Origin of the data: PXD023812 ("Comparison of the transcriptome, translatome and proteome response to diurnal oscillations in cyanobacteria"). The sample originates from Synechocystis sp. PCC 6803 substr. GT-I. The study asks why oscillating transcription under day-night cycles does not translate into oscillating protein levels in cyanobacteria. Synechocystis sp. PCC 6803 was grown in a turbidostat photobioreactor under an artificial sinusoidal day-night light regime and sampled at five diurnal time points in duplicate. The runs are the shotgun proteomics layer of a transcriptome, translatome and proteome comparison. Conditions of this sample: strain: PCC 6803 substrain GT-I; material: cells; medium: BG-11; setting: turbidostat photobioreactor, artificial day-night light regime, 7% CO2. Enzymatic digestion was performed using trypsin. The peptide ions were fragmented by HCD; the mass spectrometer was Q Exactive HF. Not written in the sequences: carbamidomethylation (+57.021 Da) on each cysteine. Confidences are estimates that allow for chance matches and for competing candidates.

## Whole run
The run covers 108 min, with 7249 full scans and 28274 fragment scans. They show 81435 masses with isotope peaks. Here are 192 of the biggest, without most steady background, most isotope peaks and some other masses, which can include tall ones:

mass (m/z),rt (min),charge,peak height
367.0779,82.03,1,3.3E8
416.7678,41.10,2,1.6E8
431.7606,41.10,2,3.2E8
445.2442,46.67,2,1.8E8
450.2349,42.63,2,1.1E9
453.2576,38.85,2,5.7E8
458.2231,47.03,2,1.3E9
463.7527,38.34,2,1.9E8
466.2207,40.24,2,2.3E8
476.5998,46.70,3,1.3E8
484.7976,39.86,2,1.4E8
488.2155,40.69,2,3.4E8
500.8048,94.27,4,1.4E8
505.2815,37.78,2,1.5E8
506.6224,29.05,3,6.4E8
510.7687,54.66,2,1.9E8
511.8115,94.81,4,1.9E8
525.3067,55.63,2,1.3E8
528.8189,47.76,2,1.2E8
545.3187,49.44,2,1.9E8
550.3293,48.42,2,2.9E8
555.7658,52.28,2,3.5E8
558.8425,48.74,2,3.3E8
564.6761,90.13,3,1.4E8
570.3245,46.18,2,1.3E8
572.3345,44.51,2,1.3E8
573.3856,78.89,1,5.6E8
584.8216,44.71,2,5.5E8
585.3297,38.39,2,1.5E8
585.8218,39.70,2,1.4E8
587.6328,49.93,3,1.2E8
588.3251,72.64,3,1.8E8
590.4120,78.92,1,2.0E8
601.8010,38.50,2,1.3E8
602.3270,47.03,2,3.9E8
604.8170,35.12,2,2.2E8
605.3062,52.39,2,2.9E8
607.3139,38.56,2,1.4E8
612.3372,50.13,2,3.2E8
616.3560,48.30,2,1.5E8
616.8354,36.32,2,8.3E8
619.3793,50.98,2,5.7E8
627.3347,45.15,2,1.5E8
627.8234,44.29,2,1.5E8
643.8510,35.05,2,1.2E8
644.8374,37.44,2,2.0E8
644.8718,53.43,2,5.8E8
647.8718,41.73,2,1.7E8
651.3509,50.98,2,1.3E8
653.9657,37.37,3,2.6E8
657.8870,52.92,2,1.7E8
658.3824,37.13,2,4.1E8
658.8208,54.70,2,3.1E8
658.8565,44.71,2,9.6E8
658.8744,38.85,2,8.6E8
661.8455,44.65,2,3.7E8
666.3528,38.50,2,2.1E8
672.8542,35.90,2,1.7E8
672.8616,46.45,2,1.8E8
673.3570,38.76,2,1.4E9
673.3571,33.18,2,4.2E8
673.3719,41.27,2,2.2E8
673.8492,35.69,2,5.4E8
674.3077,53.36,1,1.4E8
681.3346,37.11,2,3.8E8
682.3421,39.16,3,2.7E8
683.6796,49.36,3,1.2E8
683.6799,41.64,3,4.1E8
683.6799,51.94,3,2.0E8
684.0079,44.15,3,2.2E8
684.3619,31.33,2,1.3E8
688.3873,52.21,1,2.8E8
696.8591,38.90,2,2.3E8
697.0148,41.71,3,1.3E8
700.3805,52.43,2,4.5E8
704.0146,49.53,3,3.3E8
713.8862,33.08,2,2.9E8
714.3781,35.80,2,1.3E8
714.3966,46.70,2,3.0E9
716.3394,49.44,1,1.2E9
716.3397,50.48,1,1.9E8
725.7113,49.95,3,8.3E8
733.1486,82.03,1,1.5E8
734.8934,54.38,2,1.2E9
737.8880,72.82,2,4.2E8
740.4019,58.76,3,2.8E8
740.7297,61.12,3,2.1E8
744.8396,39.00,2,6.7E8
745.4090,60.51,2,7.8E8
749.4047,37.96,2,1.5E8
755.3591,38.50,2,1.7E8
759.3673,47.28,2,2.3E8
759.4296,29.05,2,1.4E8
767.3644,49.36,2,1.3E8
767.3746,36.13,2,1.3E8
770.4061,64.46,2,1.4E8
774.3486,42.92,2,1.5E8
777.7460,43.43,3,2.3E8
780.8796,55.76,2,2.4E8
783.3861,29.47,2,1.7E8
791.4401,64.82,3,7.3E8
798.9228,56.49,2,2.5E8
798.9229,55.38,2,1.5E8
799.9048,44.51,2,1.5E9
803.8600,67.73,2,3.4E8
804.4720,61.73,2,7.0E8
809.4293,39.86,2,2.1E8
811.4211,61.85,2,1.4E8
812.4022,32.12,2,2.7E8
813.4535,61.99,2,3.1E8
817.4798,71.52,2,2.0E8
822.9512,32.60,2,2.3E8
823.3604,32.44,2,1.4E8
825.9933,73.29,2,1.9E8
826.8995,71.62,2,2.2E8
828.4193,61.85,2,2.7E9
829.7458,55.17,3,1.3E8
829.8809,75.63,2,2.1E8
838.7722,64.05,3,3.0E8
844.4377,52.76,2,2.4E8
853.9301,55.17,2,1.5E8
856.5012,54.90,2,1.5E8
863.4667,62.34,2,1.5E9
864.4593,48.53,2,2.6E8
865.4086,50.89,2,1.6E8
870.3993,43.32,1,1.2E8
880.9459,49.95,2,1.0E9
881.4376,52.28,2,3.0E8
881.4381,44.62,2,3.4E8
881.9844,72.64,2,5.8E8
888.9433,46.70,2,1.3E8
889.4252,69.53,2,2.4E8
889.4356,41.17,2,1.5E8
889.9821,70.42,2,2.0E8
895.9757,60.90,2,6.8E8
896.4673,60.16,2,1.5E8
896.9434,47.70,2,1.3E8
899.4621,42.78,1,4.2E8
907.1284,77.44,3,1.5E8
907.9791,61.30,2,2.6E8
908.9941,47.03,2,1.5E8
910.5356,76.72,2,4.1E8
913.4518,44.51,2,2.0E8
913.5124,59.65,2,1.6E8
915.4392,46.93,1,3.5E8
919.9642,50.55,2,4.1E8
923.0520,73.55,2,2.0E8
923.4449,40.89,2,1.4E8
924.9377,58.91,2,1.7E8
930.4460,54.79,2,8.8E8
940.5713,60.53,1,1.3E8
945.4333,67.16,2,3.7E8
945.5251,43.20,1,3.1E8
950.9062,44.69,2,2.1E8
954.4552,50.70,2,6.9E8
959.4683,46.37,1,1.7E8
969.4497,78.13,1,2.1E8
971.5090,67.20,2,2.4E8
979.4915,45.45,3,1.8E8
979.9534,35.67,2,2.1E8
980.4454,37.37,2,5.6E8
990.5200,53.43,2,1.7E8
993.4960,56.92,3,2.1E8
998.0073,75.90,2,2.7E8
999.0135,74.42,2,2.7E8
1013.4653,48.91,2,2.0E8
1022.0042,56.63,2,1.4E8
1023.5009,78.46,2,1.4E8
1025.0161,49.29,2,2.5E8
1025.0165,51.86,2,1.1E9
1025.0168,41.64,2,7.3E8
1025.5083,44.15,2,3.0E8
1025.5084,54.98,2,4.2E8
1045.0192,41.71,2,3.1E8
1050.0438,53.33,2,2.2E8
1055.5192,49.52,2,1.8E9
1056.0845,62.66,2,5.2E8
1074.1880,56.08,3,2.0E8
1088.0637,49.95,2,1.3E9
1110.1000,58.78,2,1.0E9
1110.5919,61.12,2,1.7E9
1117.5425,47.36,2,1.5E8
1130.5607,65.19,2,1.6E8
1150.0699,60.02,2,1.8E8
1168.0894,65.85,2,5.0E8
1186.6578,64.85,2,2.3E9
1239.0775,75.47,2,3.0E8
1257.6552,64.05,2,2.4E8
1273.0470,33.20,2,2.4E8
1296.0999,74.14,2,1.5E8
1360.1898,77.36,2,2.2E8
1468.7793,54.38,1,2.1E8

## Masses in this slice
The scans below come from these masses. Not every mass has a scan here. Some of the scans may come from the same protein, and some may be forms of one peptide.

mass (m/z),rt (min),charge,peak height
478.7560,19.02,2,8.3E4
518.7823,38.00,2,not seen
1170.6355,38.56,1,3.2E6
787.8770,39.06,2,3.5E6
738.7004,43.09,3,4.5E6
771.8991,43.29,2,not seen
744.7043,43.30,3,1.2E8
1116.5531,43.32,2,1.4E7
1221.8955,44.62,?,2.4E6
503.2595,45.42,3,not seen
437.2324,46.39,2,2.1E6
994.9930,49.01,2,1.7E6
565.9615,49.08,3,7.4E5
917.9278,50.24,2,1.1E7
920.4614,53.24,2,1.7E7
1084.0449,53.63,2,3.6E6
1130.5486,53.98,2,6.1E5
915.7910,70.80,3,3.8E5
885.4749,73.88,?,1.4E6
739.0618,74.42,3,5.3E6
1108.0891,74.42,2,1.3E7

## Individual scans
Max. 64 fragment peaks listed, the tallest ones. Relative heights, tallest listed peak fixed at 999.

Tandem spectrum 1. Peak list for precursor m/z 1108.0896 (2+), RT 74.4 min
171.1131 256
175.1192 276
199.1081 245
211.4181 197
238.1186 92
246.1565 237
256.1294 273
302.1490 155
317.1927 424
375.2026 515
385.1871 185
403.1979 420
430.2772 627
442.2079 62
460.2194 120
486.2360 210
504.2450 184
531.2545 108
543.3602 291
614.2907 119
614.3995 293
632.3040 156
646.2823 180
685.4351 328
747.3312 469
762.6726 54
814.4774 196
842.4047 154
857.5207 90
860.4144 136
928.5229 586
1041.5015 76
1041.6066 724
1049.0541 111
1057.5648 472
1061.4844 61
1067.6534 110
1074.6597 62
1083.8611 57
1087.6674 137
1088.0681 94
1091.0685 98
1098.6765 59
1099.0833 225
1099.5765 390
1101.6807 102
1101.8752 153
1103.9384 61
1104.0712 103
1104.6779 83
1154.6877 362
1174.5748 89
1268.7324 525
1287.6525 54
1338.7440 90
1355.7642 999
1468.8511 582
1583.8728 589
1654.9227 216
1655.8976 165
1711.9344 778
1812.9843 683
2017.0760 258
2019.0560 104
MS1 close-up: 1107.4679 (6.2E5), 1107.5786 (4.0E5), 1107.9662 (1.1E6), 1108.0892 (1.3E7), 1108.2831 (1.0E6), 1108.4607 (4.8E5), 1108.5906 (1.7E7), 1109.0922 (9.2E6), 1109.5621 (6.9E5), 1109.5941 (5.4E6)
Possible identities:
1. TPGFTGADLSNLLNEAAILAAR [99%]
Source protein: ATP-dependent zinc metalloprotease FtsH 3 (ftsH3, P72991)
Labelled peaks:
171.1131 256 a2
175.1192 276 y1
199.1081 245 b2
211.4181 197 ?
238.1186 92 b3-H2O
246.1565 237 y2
256.1294 273 b3
302.1490 155 internal PGF
317.1927 424 y3
375.2026 515 a4
385.1871 185 b4-H2O
403.1979 420 b4
430.2772 627 y4
442.2079 62 ?
460.2194 120 internal PGFTG
486.2360 210 b5-H2O
504.2450 184 b5
531.2545 108 internal PGFTGA
543.3602 291 y5
614.2907 119 b7-H2O
614.3995 293 y6
632.3040 156 b7
646.2823 180 ?
685.4351 328 y7
747.3312 469 b8
762.6726 54 ?
814.4774 196 y8
842.4047 154 b9-H2O
857.5207 90 ?
860.4144 136 b9
928.5229 586 y9
1041.5015 76 ?
1041.6066 724 y10
1049.0541 111 y21-NH3 2+
1057.5648 472 y21 2+
1061.4844 61 b11
1067.6534 110 ?
1074.6597 62 ?
1083.8611 57 ?
1087.6674 137 ?
1088.0681 94 ?
1091.0685 98 ?
1098.6765 59 ?
1099.0833 225 precursor-H2O 2+
1099.5765 390 precursor-NH3 2+
1101.6807 102 ?
1101.8752 153 ?
1103.9384 61 ?
1104.0712 103 ?
1104.6779 83 ?
1154.6877 362 y11
1174.5748 89 b12
1268.7324 525 y12
1287.6525 54 b13
1338.7440 90 y13-NH3
1355.7642 999 y13
1468.8511 582 y14
1583.8728 589 y15
1654.9227 216 y16
1655.8976 165 ?
1711.9344 778 y17
1812.9843 683 y18
2017.0760 258 y20
2019.0560 104 ?

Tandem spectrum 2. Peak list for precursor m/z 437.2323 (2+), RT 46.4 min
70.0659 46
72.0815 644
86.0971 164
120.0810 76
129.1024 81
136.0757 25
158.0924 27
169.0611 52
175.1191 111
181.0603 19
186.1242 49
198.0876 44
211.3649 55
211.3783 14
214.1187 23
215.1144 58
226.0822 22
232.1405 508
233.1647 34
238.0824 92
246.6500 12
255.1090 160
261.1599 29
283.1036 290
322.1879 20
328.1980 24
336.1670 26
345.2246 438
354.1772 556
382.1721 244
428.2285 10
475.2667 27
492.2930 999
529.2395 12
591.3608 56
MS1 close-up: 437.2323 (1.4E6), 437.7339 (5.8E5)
Possible identities:
1. (-17.03)-QGGGVFLGR [99%]
Source protein: ATP-dependent zinc metalloprotease FtsH 3 (ftsH3, P72991)
Labelled peaks:
70.0659 46 ?
72.0815 644 Imm-V
86.0971 164 Imm-L/I
120.0810 76 Imm-F
129.1024 81 ?
136.0757 25 ?
158.0924 27 y1-NH3
169.0611 52 b2
175.1191 111 y1
181.0603 19 ?
186.1242 49 ?
198.0876 44 a3
211.3649 55 ?
211.3783 14 ?
214.1187 23 internal GGV
215.1144 58 y2-NH3
226.0822 22 b3
232.1405 508 y2
233.1647 34 internal FL-CO
238.0824 92 ?
246.6500 12 y4 2+
255.1090 160 a4
261.1599 29 internal FL
283.1036 290 b4
322.1879 20 ?
328.1980 24 y3-NH3
336.1670 26 ?
345.2246 438 y3
354.1772 556 a5
382.1721 244 b5
428.2285 10 precursor-H2O 2+
475.2667 27 y4-NH3
492.2930 999 y4
529.2395 12 b6
591.3608 56 y5

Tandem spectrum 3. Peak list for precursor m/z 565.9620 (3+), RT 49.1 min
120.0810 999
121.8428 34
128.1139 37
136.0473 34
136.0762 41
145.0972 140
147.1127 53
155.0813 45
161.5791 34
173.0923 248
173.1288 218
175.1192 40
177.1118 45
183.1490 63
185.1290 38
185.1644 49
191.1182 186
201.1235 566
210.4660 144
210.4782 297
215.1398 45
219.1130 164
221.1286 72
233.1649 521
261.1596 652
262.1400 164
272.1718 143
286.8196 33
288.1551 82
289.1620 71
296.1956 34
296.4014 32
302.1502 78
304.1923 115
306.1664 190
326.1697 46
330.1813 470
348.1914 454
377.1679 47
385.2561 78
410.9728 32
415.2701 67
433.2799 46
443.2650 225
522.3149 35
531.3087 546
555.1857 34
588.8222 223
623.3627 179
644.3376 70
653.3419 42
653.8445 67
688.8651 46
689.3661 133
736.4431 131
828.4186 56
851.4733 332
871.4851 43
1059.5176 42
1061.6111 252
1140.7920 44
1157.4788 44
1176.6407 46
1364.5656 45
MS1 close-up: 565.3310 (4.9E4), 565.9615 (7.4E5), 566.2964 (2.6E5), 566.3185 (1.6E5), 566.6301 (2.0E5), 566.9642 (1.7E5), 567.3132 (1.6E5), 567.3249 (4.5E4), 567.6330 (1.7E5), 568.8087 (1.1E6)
Possible identities:
1. ATFAEDPIDLTHLPR [99%]
Source protein: Slr1100 protein (slr1100, P72744)
Labelled peaks:
120.0810 999 Imm-F
121.8428 34 ?
128.1139 37 ?
136.0473 34 ?
136.0762 41 ?
145.0972 140 a2
147.1127 53 ?
155.0813 45 b2-H2O
161.5791 34 ?
173.0923 248 b2
173.1288 218 ?
175.1192 40 y1
177.1118 45 ?
183.1490 63 ?
185.1290 38 ?
185.1644 49 ?
191.1182 186 ?
201.1235 566 ?
210.4660 144 ?
210.4782 297 ?
215.1398 45 ?
219.1130 164 ?
221.1286 72 ?
233.1649 521 ?
261.1596 652 ?
262.1400 164 ?
272.1718 143 y2
286.8196 33 ?
288.1551 82 ?
289.1620 71 ?
296.1956 34 ?
296.4014 32 ?
302.1502 78 b3-H2O
304.1923 115 ?
306.1664 190 ?
326.1697 46 internal DPI
330.1813 470 ?
348.1914 454 ?
377.1679 47 ?
385.2561 78 y3
410.9728 32 ?
415.2701 67 ?
433.2799 46 ?
443.2650 225 ?
522.3149 35 y4
531.3087 546 y9 2+
555.1857 34 ?
588.8222 223 y10 2+
623.3627 179 y5
644.3376 70 y11-H2O 2+
653.3419 42 y11 2+
653.8445 67 y11 2+ 13C
688.8651 46 y12 2+
689.3661 133 ?
736.4431 131 y6
828.4186 56 ?
851.4733 332 y7
871.4851 43 ?
1059.5176 42 ?
1061.6111 252 y9
1140.7920 44 ?
1157.4788 44 ?
1176.6407 46 y10
1364.5656 45 ?

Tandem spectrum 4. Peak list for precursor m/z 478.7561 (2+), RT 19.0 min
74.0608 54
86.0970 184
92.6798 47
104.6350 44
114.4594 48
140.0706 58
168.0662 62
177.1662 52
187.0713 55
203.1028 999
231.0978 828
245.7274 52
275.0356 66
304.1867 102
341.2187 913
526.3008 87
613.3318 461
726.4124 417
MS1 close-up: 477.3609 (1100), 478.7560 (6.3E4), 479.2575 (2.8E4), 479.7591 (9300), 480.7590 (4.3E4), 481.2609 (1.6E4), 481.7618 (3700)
Possible identities:
1. TELSGQPPK [99%]
Source protein: Photosystem I reaction center subunit II (psaD, P19569)
Labelled peaks:
74.0608 54 a1
86.0970 184 Imm-L/I
92.6798 47 ?
104.6350 44 ?
114.4594 48 ?
140.0706 58 ?
168.0662 62 ?
177.1662 52 ?
187.0713 55 ?
203.1028 999 a2
231.0978 828 b2
245.7274 52 ?
275.0356 66 ?
304.1867 102 ?
341.2187 913 y3
526.3008 87 y5
613.3318 461 y6
726.4124 417 y7

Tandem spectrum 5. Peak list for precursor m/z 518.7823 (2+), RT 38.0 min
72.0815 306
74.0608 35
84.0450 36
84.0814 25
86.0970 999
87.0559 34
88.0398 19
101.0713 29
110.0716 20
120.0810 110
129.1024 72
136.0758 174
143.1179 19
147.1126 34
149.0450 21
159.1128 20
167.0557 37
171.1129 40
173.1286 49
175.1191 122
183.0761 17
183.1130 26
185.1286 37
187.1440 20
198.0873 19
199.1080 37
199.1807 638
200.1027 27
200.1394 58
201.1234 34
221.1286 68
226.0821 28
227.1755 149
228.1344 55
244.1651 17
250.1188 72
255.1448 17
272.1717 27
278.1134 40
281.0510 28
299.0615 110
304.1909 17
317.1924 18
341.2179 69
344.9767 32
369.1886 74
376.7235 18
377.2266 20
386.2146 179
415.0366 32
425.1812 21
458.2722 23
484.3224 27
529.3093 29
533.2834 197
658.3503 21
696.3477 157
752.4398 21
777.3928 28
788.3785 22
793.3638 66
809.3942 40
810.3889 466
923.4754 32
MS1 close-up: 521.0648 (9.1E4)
Possible identities:
1. LINYFPNR [98%]
Source protein: Sll1466 protein (sll1466, P73434)
Labelled peaks:
72.0815 306 ?
74.0608 35 ?
84.0450 36 ?
84.0814 25 ?
86.0970 999 Imm-L/I
87.0559 34 Imm-N
88.0398 19 ?
101.0713 29 ?
110.0716 20 ?
120.0810 110 Imm-F
129.1024 72 ?
136.0758 174 Imm-Y
143.1179 19 ?
147.1126 34 ?
149.0450 21 ?
159.1128 20 ?
167.0557 37 ?
171.1129 40 ?
173.1286 49 ?
175.1191 122 y1
183.0761 17 ?
183.1130 26 ?
185.1286 37 ?
187.1440 20 ?
198.0873 19 ?
199.1080 37 ?
199.1807 638 a2
200.1027 27 ?
200.1394 58 internal IN-CO
201.1234 34 ?
221.1286 68 ?
226.0821 28 ?
227.1755 149 b2
228.1344 55 internal IN
244.1651 17 ?
250.1188 72 internal NY-CO
255.1448 17 ?
272.1717 27 ?
278.1134 40 internal NY
281.0510 28 ?
299.0615 110 ?
304.1909 17 ?
317.1924 18 ?
341.2179 69 b3
344.9767 32 ?
369.1886 74 y3-NH3
376.7235 18 ?
377.2266 20 ?
386.2146 179 y3
415.0366 32 ?
425.1812 21 internal NYF
458.2722 23 ?
484.3224 27 ?
529.3093 29 ?
533.2834 197 y4
658.3503 21 ?
696.3477 157 y5
752.4398 21 ?
777.3928 28 ?
788.3785 22 ?
793.3638 66 y6-NH3
809.3942 40 ?
810.3889 466 y6
923.4754 32 y7

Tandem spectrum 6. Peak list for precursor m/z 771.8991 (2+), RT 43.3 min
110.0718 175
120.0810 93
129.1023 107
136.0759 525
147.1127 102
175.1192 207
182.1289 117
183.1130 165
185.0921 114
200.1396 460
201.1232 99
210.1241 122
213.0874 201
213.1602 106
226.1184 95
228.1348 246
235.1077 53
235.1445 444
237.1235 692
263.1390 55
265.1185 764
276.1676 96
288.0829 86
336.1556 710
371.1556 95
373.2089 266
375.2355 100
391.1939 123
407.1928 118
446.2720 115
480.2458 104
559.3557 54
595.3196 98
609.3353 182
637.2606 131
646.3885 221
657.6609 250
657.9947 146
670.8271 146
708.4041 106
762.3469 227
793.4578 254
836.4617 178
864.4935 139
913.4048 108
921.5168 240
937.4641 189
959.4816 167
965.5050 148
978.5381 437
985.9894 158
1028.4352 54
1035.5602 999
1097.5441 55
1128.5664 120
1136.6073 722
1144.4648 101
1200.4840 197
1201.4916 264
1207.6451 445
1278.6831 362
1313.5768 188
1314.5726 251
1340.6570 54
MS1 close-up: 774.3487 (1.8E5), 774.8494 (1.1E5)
Possible identities:
1. TYAATGGGAFSLAVTR [99%]
Source protein: Sll1940 protein (sll1940, P73080)
Labelled peaks:
110.0718 175 ?
120.0810 93 Imm-F
129.1023 107 ?
136.0759 525 Imm-Y
147.1127 102 ?
175.1192 207 y1
182.1289 117 ?
183.1130 165 internal SL-H2O
185.0921 114 ?
200.1396 460 ?
201.1232 99 internal SL
210.1241 122 ?
213.0874 201 ?
213.1602 106 ?
226.1184 95 ?
228.1348 246 ?
235.1077 53 internal YA
235.1445 444 ?
237.1235 692 a2
263.1390 55 ?
265.1185 764 b2
276.1676 96 y2
288.0829 86 ?
336.1556 710 b3
371.1556 95 ?
373.2089 266 ?
375.2355 100 y3
391.1939 123 ?
407.1928 118 b4
446.2720 115 y4
480.2458 104 ?
559.3557 54 y5
595.3196 98 y13-H2O 2+
609.3353 182 ?
637.2606 131 ?
646.3885 221 y6
657.6609 250 ?
657.9947 146 ?
670.8271 146 ?
708.4041 106 ?
762.3469 227 ?
793.4578 254 y7
836.4617 178 ?
864.4935 139 y8
913.4048 108 ?
921.5168 240 y9
937.4641 189 ?
959.4816 167 ?
965.5050 148 ?
978.5381 437 y10
985.9894 158 ?
1028.4352 54 ?
1035.5602 999 y11
1097.5441 55 ?
1128.5664 120 ?
1136.6073 722 y12
1144.4648 101 ?
1200.4840 197 ?
1201.4916 264 ?
1207.6451 445 y13
1278.6831 362 y14
1313.5768 188 ?
1314.5726 251 ?
1340.6570 54 ?

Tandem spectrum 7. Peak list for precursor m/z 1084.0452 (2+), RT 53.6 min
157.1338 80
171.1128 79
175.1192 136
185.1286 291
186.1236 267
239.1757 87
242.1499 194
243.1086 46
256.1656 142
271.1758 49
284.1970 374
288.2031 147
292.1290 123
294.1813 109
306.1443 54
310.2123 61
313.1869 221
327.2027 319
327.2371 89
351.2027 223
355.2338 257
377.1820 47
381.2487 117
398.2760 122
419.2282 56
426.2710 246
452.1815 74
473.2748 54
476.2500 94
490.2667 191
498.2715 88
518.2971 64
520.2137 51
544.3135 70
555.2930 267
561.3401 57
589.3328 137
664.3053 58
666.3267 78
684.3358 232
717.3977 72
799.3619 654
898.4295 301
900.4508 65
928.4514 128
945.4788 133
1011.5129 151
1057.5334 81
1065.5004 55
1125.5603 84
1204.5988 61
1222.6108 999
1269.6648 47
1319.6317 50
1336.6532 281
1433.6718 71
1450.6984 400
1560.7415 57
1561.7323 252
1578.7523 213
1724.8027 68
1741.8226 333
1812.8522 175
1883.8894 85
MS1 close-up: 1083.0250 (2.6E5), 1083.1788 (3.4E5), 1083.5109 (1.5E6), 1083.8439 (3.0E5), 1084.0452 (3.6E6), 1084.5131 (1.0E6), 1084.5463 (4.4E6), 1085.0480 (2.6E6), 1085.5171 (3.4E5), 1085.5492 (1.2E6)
Possible identities:
1. LAVAAYQNNPNLVDEGFGKF [99%]
Source protein: Ribonuclease HI (rnhA, Q55801)
Labelled peaks:
157.1338 80 a2
171.1128 79 internal AV
175.1192 136 ?
185.1286 291 b2
186.1236 267 internal GK
239.1757 87 ?
242.1499 194 internal AVA
243.1086 46 internal QN
256.1656 142 ?
271.1758 49 ?
284.1970 374 b3
288.2031 147 ?
292.1290 123 internal YQ
294.1813 109 y2
306.1443 54 internal AAY
310.2123 61 ?
313.1869 221 internal AVAA
327.2027 319 internal NLV
327.2371 89 a4
351.2027 223 y3
355.2338 257 b4
377.1820 47 ?
381.2487 117 ?
398.2760 122 a5
419.2282 56 ?
426.2710 246 b5
452.1815 74 ?
473.2748 54 ?
476.2500 94 ?
490.2667 191 ?
498.2715 88 y4
518.2971 64 ?
520.2137 51 internal YQNN
544.3135 70 ?
555.2930 267 y5
561.3401 57 a6
589.3328 137 b6
664.3053 58 ?
666.3267 78 y6-H2O
684.3358 232 y6
717.3977 72 b7
799.3619 654 y7
898.4295 301 y8
900.4508 65 ?
928.4514 128 b9-NH3
945.4788 133 b9
1011.5129 151 y9
1057.5334 81 ?
1065.5004 55 ?
1125.5603 84 y10
1204.5988 61 y11-H2O
1222.6108 999 y11
1269.6648 47 b12
1319.6317 50 y12-NH3
1336.6532 281 y12
1433.6718 71 y13-NH3
1450.6984 400 y13
1560.7415 57 y14-H2O
1561.7323 252 y14-NH3
1578.7523 213 y14
1724.8027 68 y15-NH3
1741.8226 333 y15
1812.8522 175 y16
1883.8894 85 y17

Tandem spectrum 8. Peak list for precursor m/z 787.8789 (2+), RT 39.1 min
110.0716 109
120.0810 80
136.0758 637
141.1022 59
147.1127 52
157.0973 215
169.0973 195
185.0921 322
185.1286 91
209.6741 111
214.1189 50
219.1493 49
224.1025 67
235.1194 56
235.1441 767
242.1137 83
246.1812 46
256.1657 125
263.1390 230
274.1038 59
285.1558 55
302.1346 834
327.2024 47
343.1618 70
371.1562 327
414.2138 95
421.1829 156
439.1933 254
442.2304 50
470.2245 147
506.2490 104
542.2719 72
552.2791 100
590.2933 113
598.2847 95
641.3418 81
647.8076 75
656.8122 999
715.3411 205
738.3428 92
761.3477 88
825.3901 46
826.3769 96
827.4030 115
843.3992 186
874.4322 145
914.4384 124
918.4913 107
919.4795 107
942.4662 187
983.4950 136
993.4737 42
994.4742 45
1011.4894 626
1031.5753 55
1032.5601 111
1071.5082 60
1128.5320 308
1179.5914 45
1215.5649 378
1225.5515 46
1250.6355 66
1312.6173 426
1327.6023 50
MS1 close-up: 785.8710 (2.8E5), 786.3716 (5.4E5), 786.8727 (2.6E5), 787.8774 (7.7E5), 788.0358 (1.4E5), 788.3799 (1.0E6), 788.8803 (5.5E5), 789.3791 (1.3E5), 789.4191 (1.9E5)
Possible identities:
1. VYPSGEVQYLHPAD [99%]
Source protein: Photosystem I reaction center subunit II (psaD, P19569)
Labelled peaks:
110.0716 109 Imm-H
120.0810 80 ?
136.0758 637 Imm-Y
141.1022 59 internal PA-CO
147.1127 52 ?
157.0973 215 internal PS-CO
169.0973 195 internal PA
185.0921 322 internal PS
185.1286 91 ?
209.6741 111 ?
214.1189 50 ?
219.1493 49 ?
224.1025 67 internal PSG-H2O
235.1194 56 internal HP
235.1441 767 a2
242.1137 83 internal PSG
246.1812 46 ?
256.1657 125 ?
263.1390 230 b2
274.1038 59 internal SGE
285.1558 55 ?
302.1346 834 y3
327.2024 47 ?
343.1618 70 ?
371.1562 327 internal PSGE
414.2138 95 internal YLH
421.1829 156 y4-H2O
439.1933 254 y4
442.2304 50 ?
470.2245 147 internal PSGEV
506.2490 104 ?
542.2719 72 internal QYLH
552.2791 100 y5
590.2933 113 ?
598.2847 95 internal PSGEVQ
641.3418 81 ?
647.8076 75 y12-H2O 2+
656.8122 999 y12 2+
715.3411 205 y6
738.3428 92 y13 2+
761.3477 88 ?
825.3901 46 y7-H2O
826.3769 96 y7-NH3
827.4030 115 ?
843.3992 186 y7
874.4322 145 ?
914.4384 124 ?
918.4913 107 ?
919.4795 107 ?
942.4662 187 y8
983.4950 136 ?
993.4737 42 ?
994.4742 45 ?
1011.4894 626 ?
1031.5753 55 ?
1032.5601 111 ?
1071.5082 60 y9
1128.5320 308 y10
1179.5914 45 ?
1215.5649 378 y11
1225.5515 46 ?
1250.6355 66 ?
1312.6173 426 y12
1327.6023 50 ?

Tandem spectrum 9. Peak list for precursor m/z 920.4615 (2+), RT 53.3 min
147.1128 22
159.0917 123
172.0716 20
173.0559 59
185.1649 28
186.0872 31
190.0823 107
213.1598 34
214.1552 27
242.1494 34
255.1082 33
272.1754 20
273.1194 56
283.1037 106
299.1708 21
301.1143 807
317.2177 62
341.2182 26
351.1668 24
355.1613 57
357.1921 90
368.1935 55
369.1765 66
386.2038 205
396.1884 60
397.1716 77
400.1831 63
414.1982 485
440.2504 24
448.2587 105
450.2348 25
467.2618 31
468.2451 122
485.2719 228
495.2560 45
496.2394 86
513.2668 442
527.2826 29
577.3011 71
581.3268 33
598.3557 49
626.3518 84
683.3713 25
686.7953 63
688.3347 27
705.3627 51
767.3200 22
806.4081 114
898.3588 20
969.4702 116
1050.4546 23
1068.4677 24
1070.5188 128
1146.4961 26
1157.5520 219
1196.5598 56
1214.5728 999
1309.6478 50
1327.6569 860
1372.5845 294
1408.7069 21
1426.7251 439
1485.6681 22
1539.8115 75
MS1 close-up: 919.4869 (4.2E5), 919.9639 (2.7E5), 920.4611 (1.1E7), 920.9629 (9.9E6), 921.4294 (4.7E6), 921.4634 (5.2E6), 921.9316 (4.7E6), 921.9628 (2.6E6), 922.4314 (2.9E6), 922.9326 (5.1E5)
Possible identities: none found

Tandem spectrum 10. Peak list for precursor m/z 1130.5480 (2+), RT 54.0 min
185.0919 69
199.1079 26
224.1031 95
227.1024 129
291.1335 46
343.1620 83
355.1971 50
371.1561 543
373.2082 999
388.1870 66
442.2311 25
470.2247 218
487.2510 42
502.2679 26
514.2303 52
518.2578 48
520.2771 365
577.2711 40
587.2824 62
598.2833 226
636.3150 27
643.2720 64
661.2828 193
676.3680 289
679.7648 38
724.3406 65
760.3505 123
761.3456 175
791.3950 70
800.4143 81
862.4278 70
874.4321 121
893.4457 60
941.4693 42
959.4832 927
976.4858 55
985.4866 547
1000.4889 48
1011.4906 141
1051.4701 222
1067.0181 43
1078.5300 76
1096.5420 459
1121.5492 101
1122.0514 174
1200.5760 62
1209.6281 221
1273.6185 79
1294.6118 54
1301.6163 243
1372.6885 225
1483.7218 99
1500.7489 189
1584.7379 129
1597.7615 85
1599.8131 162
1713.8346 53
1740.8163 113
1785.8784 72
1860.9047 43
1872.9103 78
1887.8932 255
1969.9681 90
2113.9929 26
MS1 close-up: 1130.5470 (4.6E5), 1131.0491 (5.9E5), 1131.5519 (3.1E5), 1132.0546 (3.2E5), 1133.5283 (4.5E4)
Possible identities:
1. (+27.99)-VYPSGEVQYLHPADGVFPEK [80%]
Source protein: Photosystem I reaction center subunit II (psaD, P19569), if the peptide is right
Labelled peaks:
185.0919 69 internal PS
199.1079 26 internal PE-CO
224.1031 95 ?
227.1024 129 internal PE
291.1335 46 b2
343.1620 83 internal ADGV
355.1971 50 y3-H2O
371.1561 543 internal PSGE
373.2082 999 y3
388.1870 66 b3
442.2311 25 ?
470.2247 218 internal PSGEV
487.2510 42 ?
502.2679 26 y4-H2O
514.2303 52 b5-H2O
518.2578 48 ?
520.2771 365 y4
577.2711 40 ?
587.2824 62 internal PADGVF
598.2833 226 internal PSGEVQ
636.3150 27 ?
643.2720 64 b6-H2O
661.2828 193 b6
676.3680 289 y6
679.7648 38 ?
724.3406 65 ?
760.3505 123 b7
761.3456 175 ?
791.3950 70 y7
800.4143 81 y14 2+
862.4278 70 y8
874.4321 121 ?
893.4457 60 y16 2+
941.4693 42 y9-H2O
959.4832 927 y9
976.4858 55 y18-H2O 2+
985.4866 547 y18 2+
1000.4889 48 ?
1011.4906 141 ?
1051.4701 222 b9
1067.0181 43 y19 2+
1078.5300 76 y10-H2O
1096.5420 459 y10
1121.5492 101 precursor-H2O 2+
1122.0514 174 precursor-H2O 2+ 13C
1200.5760 62 ?
1209.6281 221 y11
1273.6185 79 a11
1294.6118 54 ?
1301.6163 243 b11
1372.6885 225 y12
1483.7218 99 y13-NH3
1500.7489 189 y13
1584.7379 129 b14
1597.7615 85 ?
1599.8131 162 y14
1713.8346 53 ?
1740.8163 113 b16
1785.8784 72 y16
1860.9047 43 ?
1872.9103 78 y17
1887.8932 255 b17
1969.9681 90 y18
2113.9929 26 b19

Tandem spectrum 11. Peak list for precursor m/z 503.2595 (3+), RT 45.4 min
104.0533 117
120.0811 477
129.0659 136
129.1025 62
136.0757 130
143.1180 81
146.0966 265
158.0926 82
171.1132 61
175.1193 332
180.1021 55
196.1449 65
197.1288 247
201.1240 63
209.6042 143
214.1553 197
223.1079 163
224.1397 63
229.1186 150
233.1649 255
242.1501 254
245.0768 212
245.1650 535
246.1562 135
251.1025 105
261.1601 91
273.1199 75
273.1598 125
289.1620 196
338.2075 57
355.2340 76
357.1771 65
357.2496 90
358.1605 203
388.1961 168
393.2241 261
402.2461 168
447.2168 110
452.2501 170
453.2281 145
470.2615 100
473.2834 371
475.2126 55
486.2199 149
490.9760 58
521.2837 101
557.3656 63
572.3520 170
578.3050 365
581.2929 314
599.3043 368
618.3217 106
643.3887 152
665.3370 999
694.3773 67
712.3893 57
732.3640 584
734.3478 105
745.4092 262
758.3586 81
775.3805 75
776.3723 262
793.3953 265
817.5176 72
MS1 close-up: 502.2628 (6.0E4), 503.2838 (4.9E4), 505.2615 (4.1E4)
Possible identities:
1. SYLQNQMAVALGGR [99%]
Source protein: ATP-dependent zinc metalloprotease FtsH 3 (ftsH3, P72991)
Labelled peaks:
104.0533 117 Imm-M
120.0811 477 ?
129.0659 136 ?
129.1025 62 ?
136.0757 130 Imm-Y
143.1180 81 ?
146.0966 265 ?
158.0926 82 y1-NH3
171.1132 61 ?
175.1193 332 y1
180.1021 55 ?
196.1449 65 ?
197.1288 247 ?
201.1240 63 ?
209.6042 143 ?
214.1553 197 ?
223.1079 163 a2
224.1397 63 ?
229.1186 150 ?
233.1649 255 ?
242.1501 254 ?
245.0768 212 ?
245.1650 535 ?
246.1562 135 ?
251.1025 105 b2
261.1601 91 ?
273.1199 75 ?
273.1598 125 ?
289.1620 196 y3
338.2075 57 ?
355.2340 76 ?
357.1771 65 ?
357.2496 90 ?
358.1605 203 ?
388.1961 168 ?
393.2241 261 ?
402.2461 168 y4
447.2168 110 ?
452.2501 170 ?
453.2281 145 ?
470.2615 100 ?
473.2834 371 y5
475.2126 55 ?
486.2199 149 ?
490.9760 58 ?
521.2837 101 ?
557.3656 63 ?
572.3520 170 y6
578.3050 365 ?
581.2929 314 ?
599.3043 368 ?
618.3217 106 ?
643.3887 152 y7
665.3370 999 ?
694.3773 67 ?
712.3893 57 ?
732.3640 584 ?
734.3478 105 b6
745.4092 262 ?
758.3586 81 ?
775.3805 75 ?
776.3723 262 ?
793.3953 265 ?
817.5176 72 ?

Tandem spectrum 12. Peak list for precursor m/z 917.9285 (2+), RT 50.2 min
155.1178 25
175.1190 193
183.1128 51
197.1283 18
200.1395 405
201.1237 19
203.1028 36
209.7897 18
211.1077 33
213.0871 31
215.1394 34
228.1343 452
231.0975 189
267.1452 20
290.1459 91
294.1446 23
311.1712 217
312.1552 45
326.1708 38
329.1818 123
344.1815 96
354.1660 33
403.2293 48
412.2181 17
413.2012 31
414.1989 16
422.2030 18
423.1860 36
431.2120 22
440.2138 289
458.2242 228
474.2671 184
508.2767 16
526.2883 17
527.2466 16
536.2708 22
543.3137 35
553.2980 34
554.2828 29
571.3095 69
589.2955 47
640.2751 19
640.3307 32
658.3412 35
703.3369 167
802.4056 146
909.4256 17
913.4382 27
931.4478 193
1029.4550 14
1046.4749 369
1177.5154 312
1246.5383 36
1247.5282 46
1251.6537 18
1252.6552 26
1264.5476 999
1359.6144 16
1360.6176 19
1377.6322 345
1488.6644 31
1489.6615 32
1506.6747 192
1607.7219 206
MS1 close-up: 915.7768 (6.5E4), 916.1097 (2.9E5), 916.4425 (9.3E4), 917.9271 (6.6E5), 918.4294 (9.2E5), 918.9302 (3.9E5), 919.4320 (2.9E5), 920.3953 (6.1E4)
Possible identities:
1. NLTEISMDEVNDAIDR [99%]
Source protein: ATP-dependent zinc metalloprotease FtsH 3 (ftsH3, P72991)
Labelled peaks:
155.1178 25 ?
175.1190 193 y1
183.1128 51 internal IS-H2O
197.1283 18 internal LT-H2O
200.1395 405 a2
201.1237 19 internal IS
203.1028 36 internal TE-CO
209.7897 18 ?
211.1077 33 b2-NH3
213.0871 31 internal TE-H2O
215.1394 34 internal LT
228.1343 452 b2
231.0975 189 internal TE
267.1452 20 ?
290.1459 91 y2
294.1446 23 ?
311.1712 217 b3-H2O
312.1552 45 b3-NH3
326.1708 38 internal LTE-H2O
329.1818 123 b3
344.1815 96 internal LTE
354.1660 33 ?
403.2293 48 y3
412.2181 17 ?
413.2012 31 ?
414.1989 16 internal NDAI
422.2030 18 ?
423.1860 36 ?
431.2120 22 internal TEIS
440.2138 289 b4-H2O
458.2242 228 b4
474.2671 184 y4
508.2767 16 ?
526.2883 17 ?
527.2466 16 ?
536.2708 22 ?
543.3137 35 a5
553.2980 34 b5-H2O
554.2828 29 b5-NH3
571.3095 69 b5
589.2955 47 y5
640.2751 19 ?
640.3307 32 b6-H2O
658.3412 35 b6
703.3369 167 y6
802.4056 146 y7
909.4256 17 ?
913.4382 27 y8-H2O
931.4478 193 y8
1029.4550 14 y9-NH3
1046.4749 369 y9
1177.5154 312 y10
1246.5383 36 ?
1247.5282 46 y11-NH3
1251.6537 18 ?
1252.6552 26 ?
1264.5476 999 y11
1359.6144 16 y12-H2O
1360.6176 19 y12-H2O 13C
1377.6322 345 y12
1488.6644 31 y13-H2O
1489.6615 32 y13-H2O 13C
1506.6747 192 y13
1607.7219 206 y14

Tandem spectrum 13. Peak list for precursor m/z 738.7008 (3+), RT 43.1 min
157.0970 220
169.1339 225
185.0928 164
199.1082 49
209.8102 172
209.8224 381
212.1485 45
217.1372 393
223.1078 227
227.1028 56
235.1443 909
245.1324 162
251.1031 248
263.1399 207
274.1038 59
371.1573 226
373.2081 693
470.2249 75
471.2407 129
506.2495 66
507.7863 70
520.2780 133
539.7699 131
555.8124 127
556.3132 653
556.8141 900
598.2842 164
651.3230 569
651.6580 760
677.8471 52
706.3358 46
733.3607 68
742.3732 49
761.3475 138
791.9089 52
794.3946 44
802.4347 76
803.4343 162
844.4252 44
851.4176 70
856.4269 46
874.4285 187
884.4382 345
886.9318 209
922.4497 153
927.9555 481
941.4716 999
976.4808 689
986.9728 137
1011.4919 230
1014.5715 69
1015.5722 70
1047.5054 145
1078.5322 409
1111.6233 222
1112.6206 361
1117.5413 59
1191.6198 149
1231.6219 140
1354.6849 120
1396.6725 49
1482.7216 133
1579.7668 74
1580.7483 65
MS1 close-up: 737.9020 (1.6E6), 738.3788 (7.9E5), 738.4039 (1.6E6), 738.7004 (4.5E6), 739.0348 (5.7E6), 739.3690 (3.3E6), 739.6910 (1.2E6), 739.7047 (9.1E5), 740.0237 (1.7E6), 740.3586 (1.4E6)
Compared with scan 8, this peptide measures about 639.34 Da heavier. Shared peaks include scan 8's b2. Moved by the same mass: scan 8's y3 to 941.4716 (y9 here), y4 to 1078.5322 (y10 here), y5 to 1191.6198 (y11 here), y6 to 1354.6849 (y12 here), y7 to 1482.7216 (y13 here).
Possible identities:
1. VYPSGEVQYLHPAD(-18.01)GVFPEK [85%]
Source protein: Photosystem I reaction center subunit II (psaD, P19569)
Labelled peaks:
157.0970 220 internal GV
169.1339 225 ?
185.0928 164 internal PS
199.1082 49 internal PE-CO
209.8102 172 ?
209.8224 381 ?
212.1485 45 ?
217.1372 393 ?
223.1078 227 ?
227.1028 56 internal PE
235.1443 909 a2
245.1324 162 b2-H2O
251.1031 248 ?
263.1399 207 b2
274.1038 59 internal SGE
371.1573 226 internal PSGE
373.2081 693 y3
470.2249 75 internal PSGEV
471.2407 129 y9 2+
506.2495 66 ?
507.7863 70 ?
520.2780 133 y4
539.7699 131 y10 2+
555.8124 127 ?
556.3132 653 ?
556.8141 900 ?
598.2842 164 internal PSGEVQ
651.3230 569 y18 3+
651.6580 760 y18 3+ 13C
677.8471 52 y12 2+
706.3358 46 ?
733.3607 68 y13-NH3 2+
742.3732 49 ?
761.3475 138 b14-NH3 2+
791.9089 52 ?
794.3946 44 ?
802.4347 76 ?
803.4343 162 ?
844.4252 44 y8
851.4176 70 ?
856.4269 46 ?
874.4285 187 ?
884.4382 345 y16 2+
886.9318 209 ?
922.4497 153 ?
927.9555 481 y17 2+
941.4716 999 y9
976.4808 689 y18 2+
986.9728 137 ?
1011.4919 230 ?
1014.5715 69 ?
1015.5722 70 ?
1047.5054 145 ?
1078.5322 409 y10
1111.6233 222 ?
1112.6206 361 ?
1117.5413 59 ?
1191.6198 149 y11
1231.6219 140 ?
1354.6849 120 y12
1396.6725 49 ?
1482.7216 133 y13
1579.7668 74 ?
1580.7483 65 ?

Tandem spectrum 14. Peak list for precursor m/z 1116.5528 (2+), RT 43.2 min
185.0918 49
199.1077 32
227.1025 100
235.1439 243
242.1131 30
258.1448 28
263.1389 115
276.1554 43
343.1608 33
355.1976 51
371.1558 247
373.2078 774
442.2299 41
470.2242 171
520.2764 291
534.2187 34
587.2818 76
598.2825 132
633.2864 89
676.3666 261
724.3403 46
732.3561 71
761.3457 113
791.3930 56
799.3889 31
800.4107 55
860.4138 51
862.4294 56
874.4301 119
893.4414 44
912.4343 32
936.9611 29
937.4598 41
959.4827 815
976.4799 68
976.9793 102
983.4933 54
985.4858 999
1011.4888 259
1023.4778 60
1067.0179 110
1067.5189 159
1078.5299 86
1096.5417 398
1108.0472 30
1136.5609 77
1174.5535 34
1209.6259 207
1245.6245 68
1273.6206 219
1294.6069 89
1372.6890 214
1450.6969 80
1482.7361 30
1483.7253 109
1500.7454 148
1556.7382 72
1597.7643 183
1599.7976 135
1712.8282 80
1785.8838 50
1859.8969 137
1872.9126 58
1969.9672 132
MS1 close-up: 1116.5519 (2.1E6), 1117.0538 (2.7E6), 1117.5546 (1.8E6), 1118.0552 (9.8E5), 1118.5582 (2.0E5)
Compared with scan 13, this peptide measures about 18.01 Da heavier. Shared peaks include scan 13's b2, y3 and y4. Moved by the same mass: scan 13's y8 to 862.4294, y9 to 959.4827, y10 to 1096.5417, y11 to 1209.6259, y12 to 1372.6890.
Possible identities:
1. VYPSGEVQYLHPADGVFPEK [99%]
Source protein: Photosystem I reaction center subunit II (psaD, P19569)
Labelled peaks:
185.0918 49 internal PS
199.1077 32 internal PE-CO
227.1025 100 internal PE
235.1439 243 a2
242.1131 30 internal PSG
258.1448 28 y2-H2O
263.1389 115 b2
276.1554 43 y2
343.1608 33 internal ADGV
355.1976 51 y3-H2O
371.1558 247 internal PSGE
373.2078 774 y3
442.2299 41 ?
470.2242 171 internal PSGEV
520.2764 291 y4
534.2187 34 ?
587.2818 76 internal PADGVF
598.2825 132 internal PSGEVQ
633.2864 89 b6
676.3666 261 y6
724.3403 46 ?
732.3561 71 b7
761.3457 113 ?
791.3930 56 y7
799.3889 31 ?
800.4107 55 y14 2+
860.4138 51 b8
862.4294 56 y8
874.4301 119 ?
893.4414 44 y16 2+
912.4343 32 ?
936.9611 29 y17 2+
937.4598 41 y17 2+ 13C
959.4827 815 y9
976.4799 68 y18-H2O 2+
976.9793 102 y18-NH3 2+
983.4933 54 ?
985.4858 999 y18 2+
1011.4888 259 ?
1023.4778 60 b9
1067.0179 110 y19 2+
1067.5189 159 y19 2+ 13C
1078.5299 86 y10-H2O
1096.5417 398 y10
1108.0472 30 precursor-NH3 2+
1136.5609 77 b10
1174.5535 34 ?
1209.6259 207 y11
1245.6245 68 a11
1273.6206 219 b11
1294.6069 89 ?
1372.6890 214 y12
1450.6969 80 ?
1482.7361 30 y13-H2O
1483.7253 109 y13-NH3
1500.7454 148 y13
1556.7382 72 b14
1597.7643 183 ?
1599.7976 135 ?
1712.8282 80 b16
1785.8838 50 y16
1859.8969 137 b17
1872.9126 58 y17
1969.9672 132 y18

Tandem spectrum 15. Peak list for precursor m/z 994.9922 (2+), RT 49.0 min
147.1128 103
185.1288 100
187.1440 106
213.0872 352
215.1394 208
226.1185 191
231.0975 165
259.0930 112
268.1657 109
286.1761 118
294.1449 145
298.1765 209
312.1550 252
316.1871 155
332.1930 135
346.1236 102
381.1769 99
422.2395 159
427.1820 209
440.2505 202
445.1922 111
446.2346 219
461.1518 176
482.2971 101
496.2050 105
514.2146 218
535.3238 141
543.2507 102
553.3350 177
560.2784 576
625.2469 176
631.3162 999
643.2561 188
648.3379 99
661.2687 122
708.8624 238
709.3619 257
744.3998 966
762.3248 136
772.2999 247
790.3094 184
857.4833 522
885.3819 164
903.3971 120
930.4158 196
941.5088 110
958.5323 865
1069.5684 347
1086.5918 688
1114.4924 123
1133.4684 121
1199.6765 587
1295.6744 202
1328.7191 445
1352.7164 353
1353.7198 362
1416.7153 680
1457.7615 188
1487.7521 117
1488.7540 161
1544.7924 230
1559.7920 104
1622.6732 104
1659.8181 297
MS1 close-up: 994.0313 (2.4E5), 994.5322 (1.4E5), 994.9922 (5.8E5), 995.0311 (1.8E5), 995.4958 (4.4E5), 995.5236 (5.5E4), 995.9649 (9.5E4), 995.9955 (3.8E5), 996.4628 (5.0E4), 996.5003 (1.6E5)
Possible identities:
1. ETVDSEELQTLLANNNAK [99%]
Source protein: ATP-dependent zinc metalloprotease FtsH 3 (ftsH3, P72991)
Labelled peaks:
147.1128 103 y1
185.1288 100 internal LA
187.1440 106 internal TL-CO
213.0872 352 b2-H2O
215.1394 208 internal TL
226.1185 191 ?
231.0975 165 b2
259.0930 112 internal EE
268.1657 109 ?
286.1761 118 ?
294.1449 145 ?
298.1765 209 ?
312.1550 252 b3-H2O
316.1871 155 ?
332.1930 135 y3
346.1236 102 internal SEE
381.1769 99 ?
422.2395 159 ?
427.1820 209 b4-H2O
440.2505 202 ?
445.1922 111 b4
446.2346 219 y4
461.1518 176 internal DSEE
482.2971 101 ?
496.2050 105 ?
514.2146 218 b5-H2O
535.3238 141 ?
543.2507 102 y5-NH3
553.3350 177 ?
560.2784 576 y5
625.2469 176 ?
631.3162 999 y6
643.2561 188 b6-H2O
648.3379 99 ?
661.2687 122 b6
708.8624 238 ?
709.3619 257 ?
744.3998 966 y7
762.3248 136 ?
772.2999 247 b7-H2O
790.3094 184 b7
857.4833 522 y8
885.3819 164 b8-H2O
903.3971 120 b8
930.4158 196 ?
941.5088 110 y9-NH3
958.5323 865 y9
1069.5684 347 y10-NH3
1086.5918 688 y10
1114.4924 123 b10-H2O
1133.4684 121 ?
1199.6765 587 y11
1295.6744 202 ?
1328.7191 445 y12
1352.7164 353 ?
1353.7198 362 ?
1416.7153 680 ?
1457.7615 188 y13
1487.7521 117 ?
1488.7540 161 ?
1544.7924 230 y14
1559.7920 104 ?
1622.6732 104 ?
1659.8181 297 y15

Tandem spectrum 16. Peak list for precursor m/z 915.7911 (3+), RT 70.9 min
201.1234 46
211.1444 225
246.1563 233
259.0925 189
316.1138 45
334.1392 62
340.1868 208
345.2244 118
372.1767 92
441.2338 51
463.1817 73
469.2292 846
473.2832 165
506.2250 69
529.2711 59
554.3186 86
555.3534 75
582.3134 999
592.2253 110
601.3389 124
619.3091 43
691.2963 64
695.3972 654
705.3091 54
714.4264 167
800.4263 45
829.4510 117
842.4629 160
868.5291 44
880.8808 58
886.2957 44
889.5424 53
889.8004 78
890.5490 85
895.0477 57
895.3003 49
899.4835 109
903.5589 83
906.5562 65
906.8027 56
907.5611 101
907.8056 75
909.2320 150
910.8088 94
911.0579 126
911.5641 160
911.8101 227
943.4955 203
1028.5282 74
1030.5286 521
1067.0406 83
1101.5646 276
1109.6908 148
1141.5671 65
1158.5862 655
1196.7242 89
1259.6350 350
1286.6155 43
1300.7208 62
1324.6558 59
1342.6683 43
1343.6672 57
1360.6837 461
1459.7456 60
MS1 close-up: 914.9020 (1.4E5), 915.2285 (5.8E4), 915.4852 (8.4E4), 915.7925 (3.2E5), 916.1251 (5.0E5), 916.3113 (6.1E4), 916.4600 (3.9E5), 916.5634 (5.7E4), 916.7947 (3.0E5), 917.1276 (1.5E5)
Possible identities:
1. (+26.02)-IAEEIIFGEEEVTTGASNDLQQVAR [90%]
Source protein: ATP-dependent zinc metalloprotease FtsH 3 (ftsH3, P72991)
Labelled peaks:
201.1234 46 internal VT
211.1444 225 b2
246.1563 233 y2
259.0925 189 internal EE
316.1138 45 internal GEE
334.1392 62 internal FGE
340.1868 208 b3
345.2244 118 y3
372.1767 92 internal EEI
441.2338 51 a4
463.1817 73 internal FGEE
469.2292 846 b4
473.2832 165 y4
506.2250 69 ?
529.2711 59 ?
554.3186 86 a5
555.3534 75 ?
582.3134 999 b5
592.2253 110 ?
601.3389 124 y5
619.3091 43 ?
691.2963 64 ?
695.3972 654 b6
705.3091 54 ?
714.4264 167 y6
800.4263 45 ?
829.4510 117 y7
842.4629 160 b7
868.5291 44 ?
880.8808 58 ?
886.2957 44 ?
889.5424 53 ?
889.8004 78 ?
890.5490 85 ?
895.0477 57 ?
895.3003 49 ?
899.4835 109 b8
903.5589 83 ?
906.5562 65 ?
906.8027 56 ?
907.5611 101 ?
907.8056 75 ?
909.2320 150 ?
910.8088 94 ?
911.0579 126 ?
911.5641 160 ?
911.8101 227 ?
943.4955 203 y8
1028.5282 74 b9
1030.5286 521 y9
1067.0406 83 ?
1101.5646 276 y10
1109.6908 148 ?
1141.5671 65 y11-NH3
1158.5862 655 y11
1196.7242 89 ?
1259.6350 350 y12
1286.6155 43 b11
1300.7208 62 ?
1324.6558 59 ?
1342.6683 43 y13-H2O
1343.6672 57 y13-H2O 13C
1360.6837 461 y13
1459.7456 60 y14

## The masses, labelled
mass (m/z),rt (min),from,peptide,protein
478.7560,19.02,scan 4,TELSGQPPK,psaD
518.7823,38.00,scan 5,LINYFPNR,Sll1466 protein (P73434)
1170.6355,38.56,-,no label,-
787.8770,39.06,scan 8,VYPSGEVQYLHPAD,psaD
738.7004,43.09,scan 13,VYPSGEVQYLHPAD(-18.01)GVFPEK,psaD
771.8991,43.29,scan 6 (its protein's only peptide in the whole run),TYAATGGGAFSLAVTR,Sll1940 protein (P73080) (rests on one peptide)
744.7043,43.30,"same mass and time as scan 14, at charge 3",VYPSGEVQYLHPADGVFPEK,psaD
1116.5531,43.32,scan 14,VYPSGEVQYLHPADGVFPEK,psaD
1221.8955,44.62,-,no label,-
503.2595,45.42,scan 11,SYLQNQMAVALGGR,ftsH3
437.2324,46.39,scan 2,(-17.03)-QGGGVFLGR,ftsH3
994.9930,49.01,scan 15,ETVDSEELQTLLANNNAK,ftsH3
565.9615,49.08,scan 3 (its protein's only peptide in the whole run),ATFAEDPIDLTHLPR,Slr1100 protein (P72744) (rests on one peptide)
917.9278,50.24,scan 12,NLTEISMDEVNDAIDR,ftsH3
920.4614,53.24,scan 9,no label,-
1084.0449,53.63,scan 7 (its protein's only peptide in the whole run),LAVAAYQNNPNLVDEGFGKF,rnhA (rests on one peptide)
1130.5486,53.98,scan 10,(+27.99)-VYPSGEVQYLHPADGVFPEK (uncertain),"psaD, if the peptide is right"
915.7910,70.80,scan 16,(+26.02)-IAEEIIFGEEEVTTGASNDLQQVAR,ftsH3
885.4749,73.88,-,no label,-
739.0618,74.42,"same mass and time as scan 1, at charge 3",TPGFTGADLSNLLNEAAILAAR,ftsH3
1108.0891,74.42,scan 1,TPGFTGADLSNLLNEAAILAAR,ftsH3

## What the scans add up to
- Scans 1, 2, 11, 12, 15 and 16: 6 peptides of ATP-dependent zinc metalloprotease FtsH 3 (ftsH3, P72991). These scans cover residues 362-383, 385-400, 472-510, 533-541 and 594-611 of its 616 residues.
- Scans 4, 8, 13 and 14: 3 peptides of Photosystem I reaction center subunit II (psaD, P19569). These scans cover residues 2-10 and 88-107 of its 141 residues. Scan 10 may belong here too.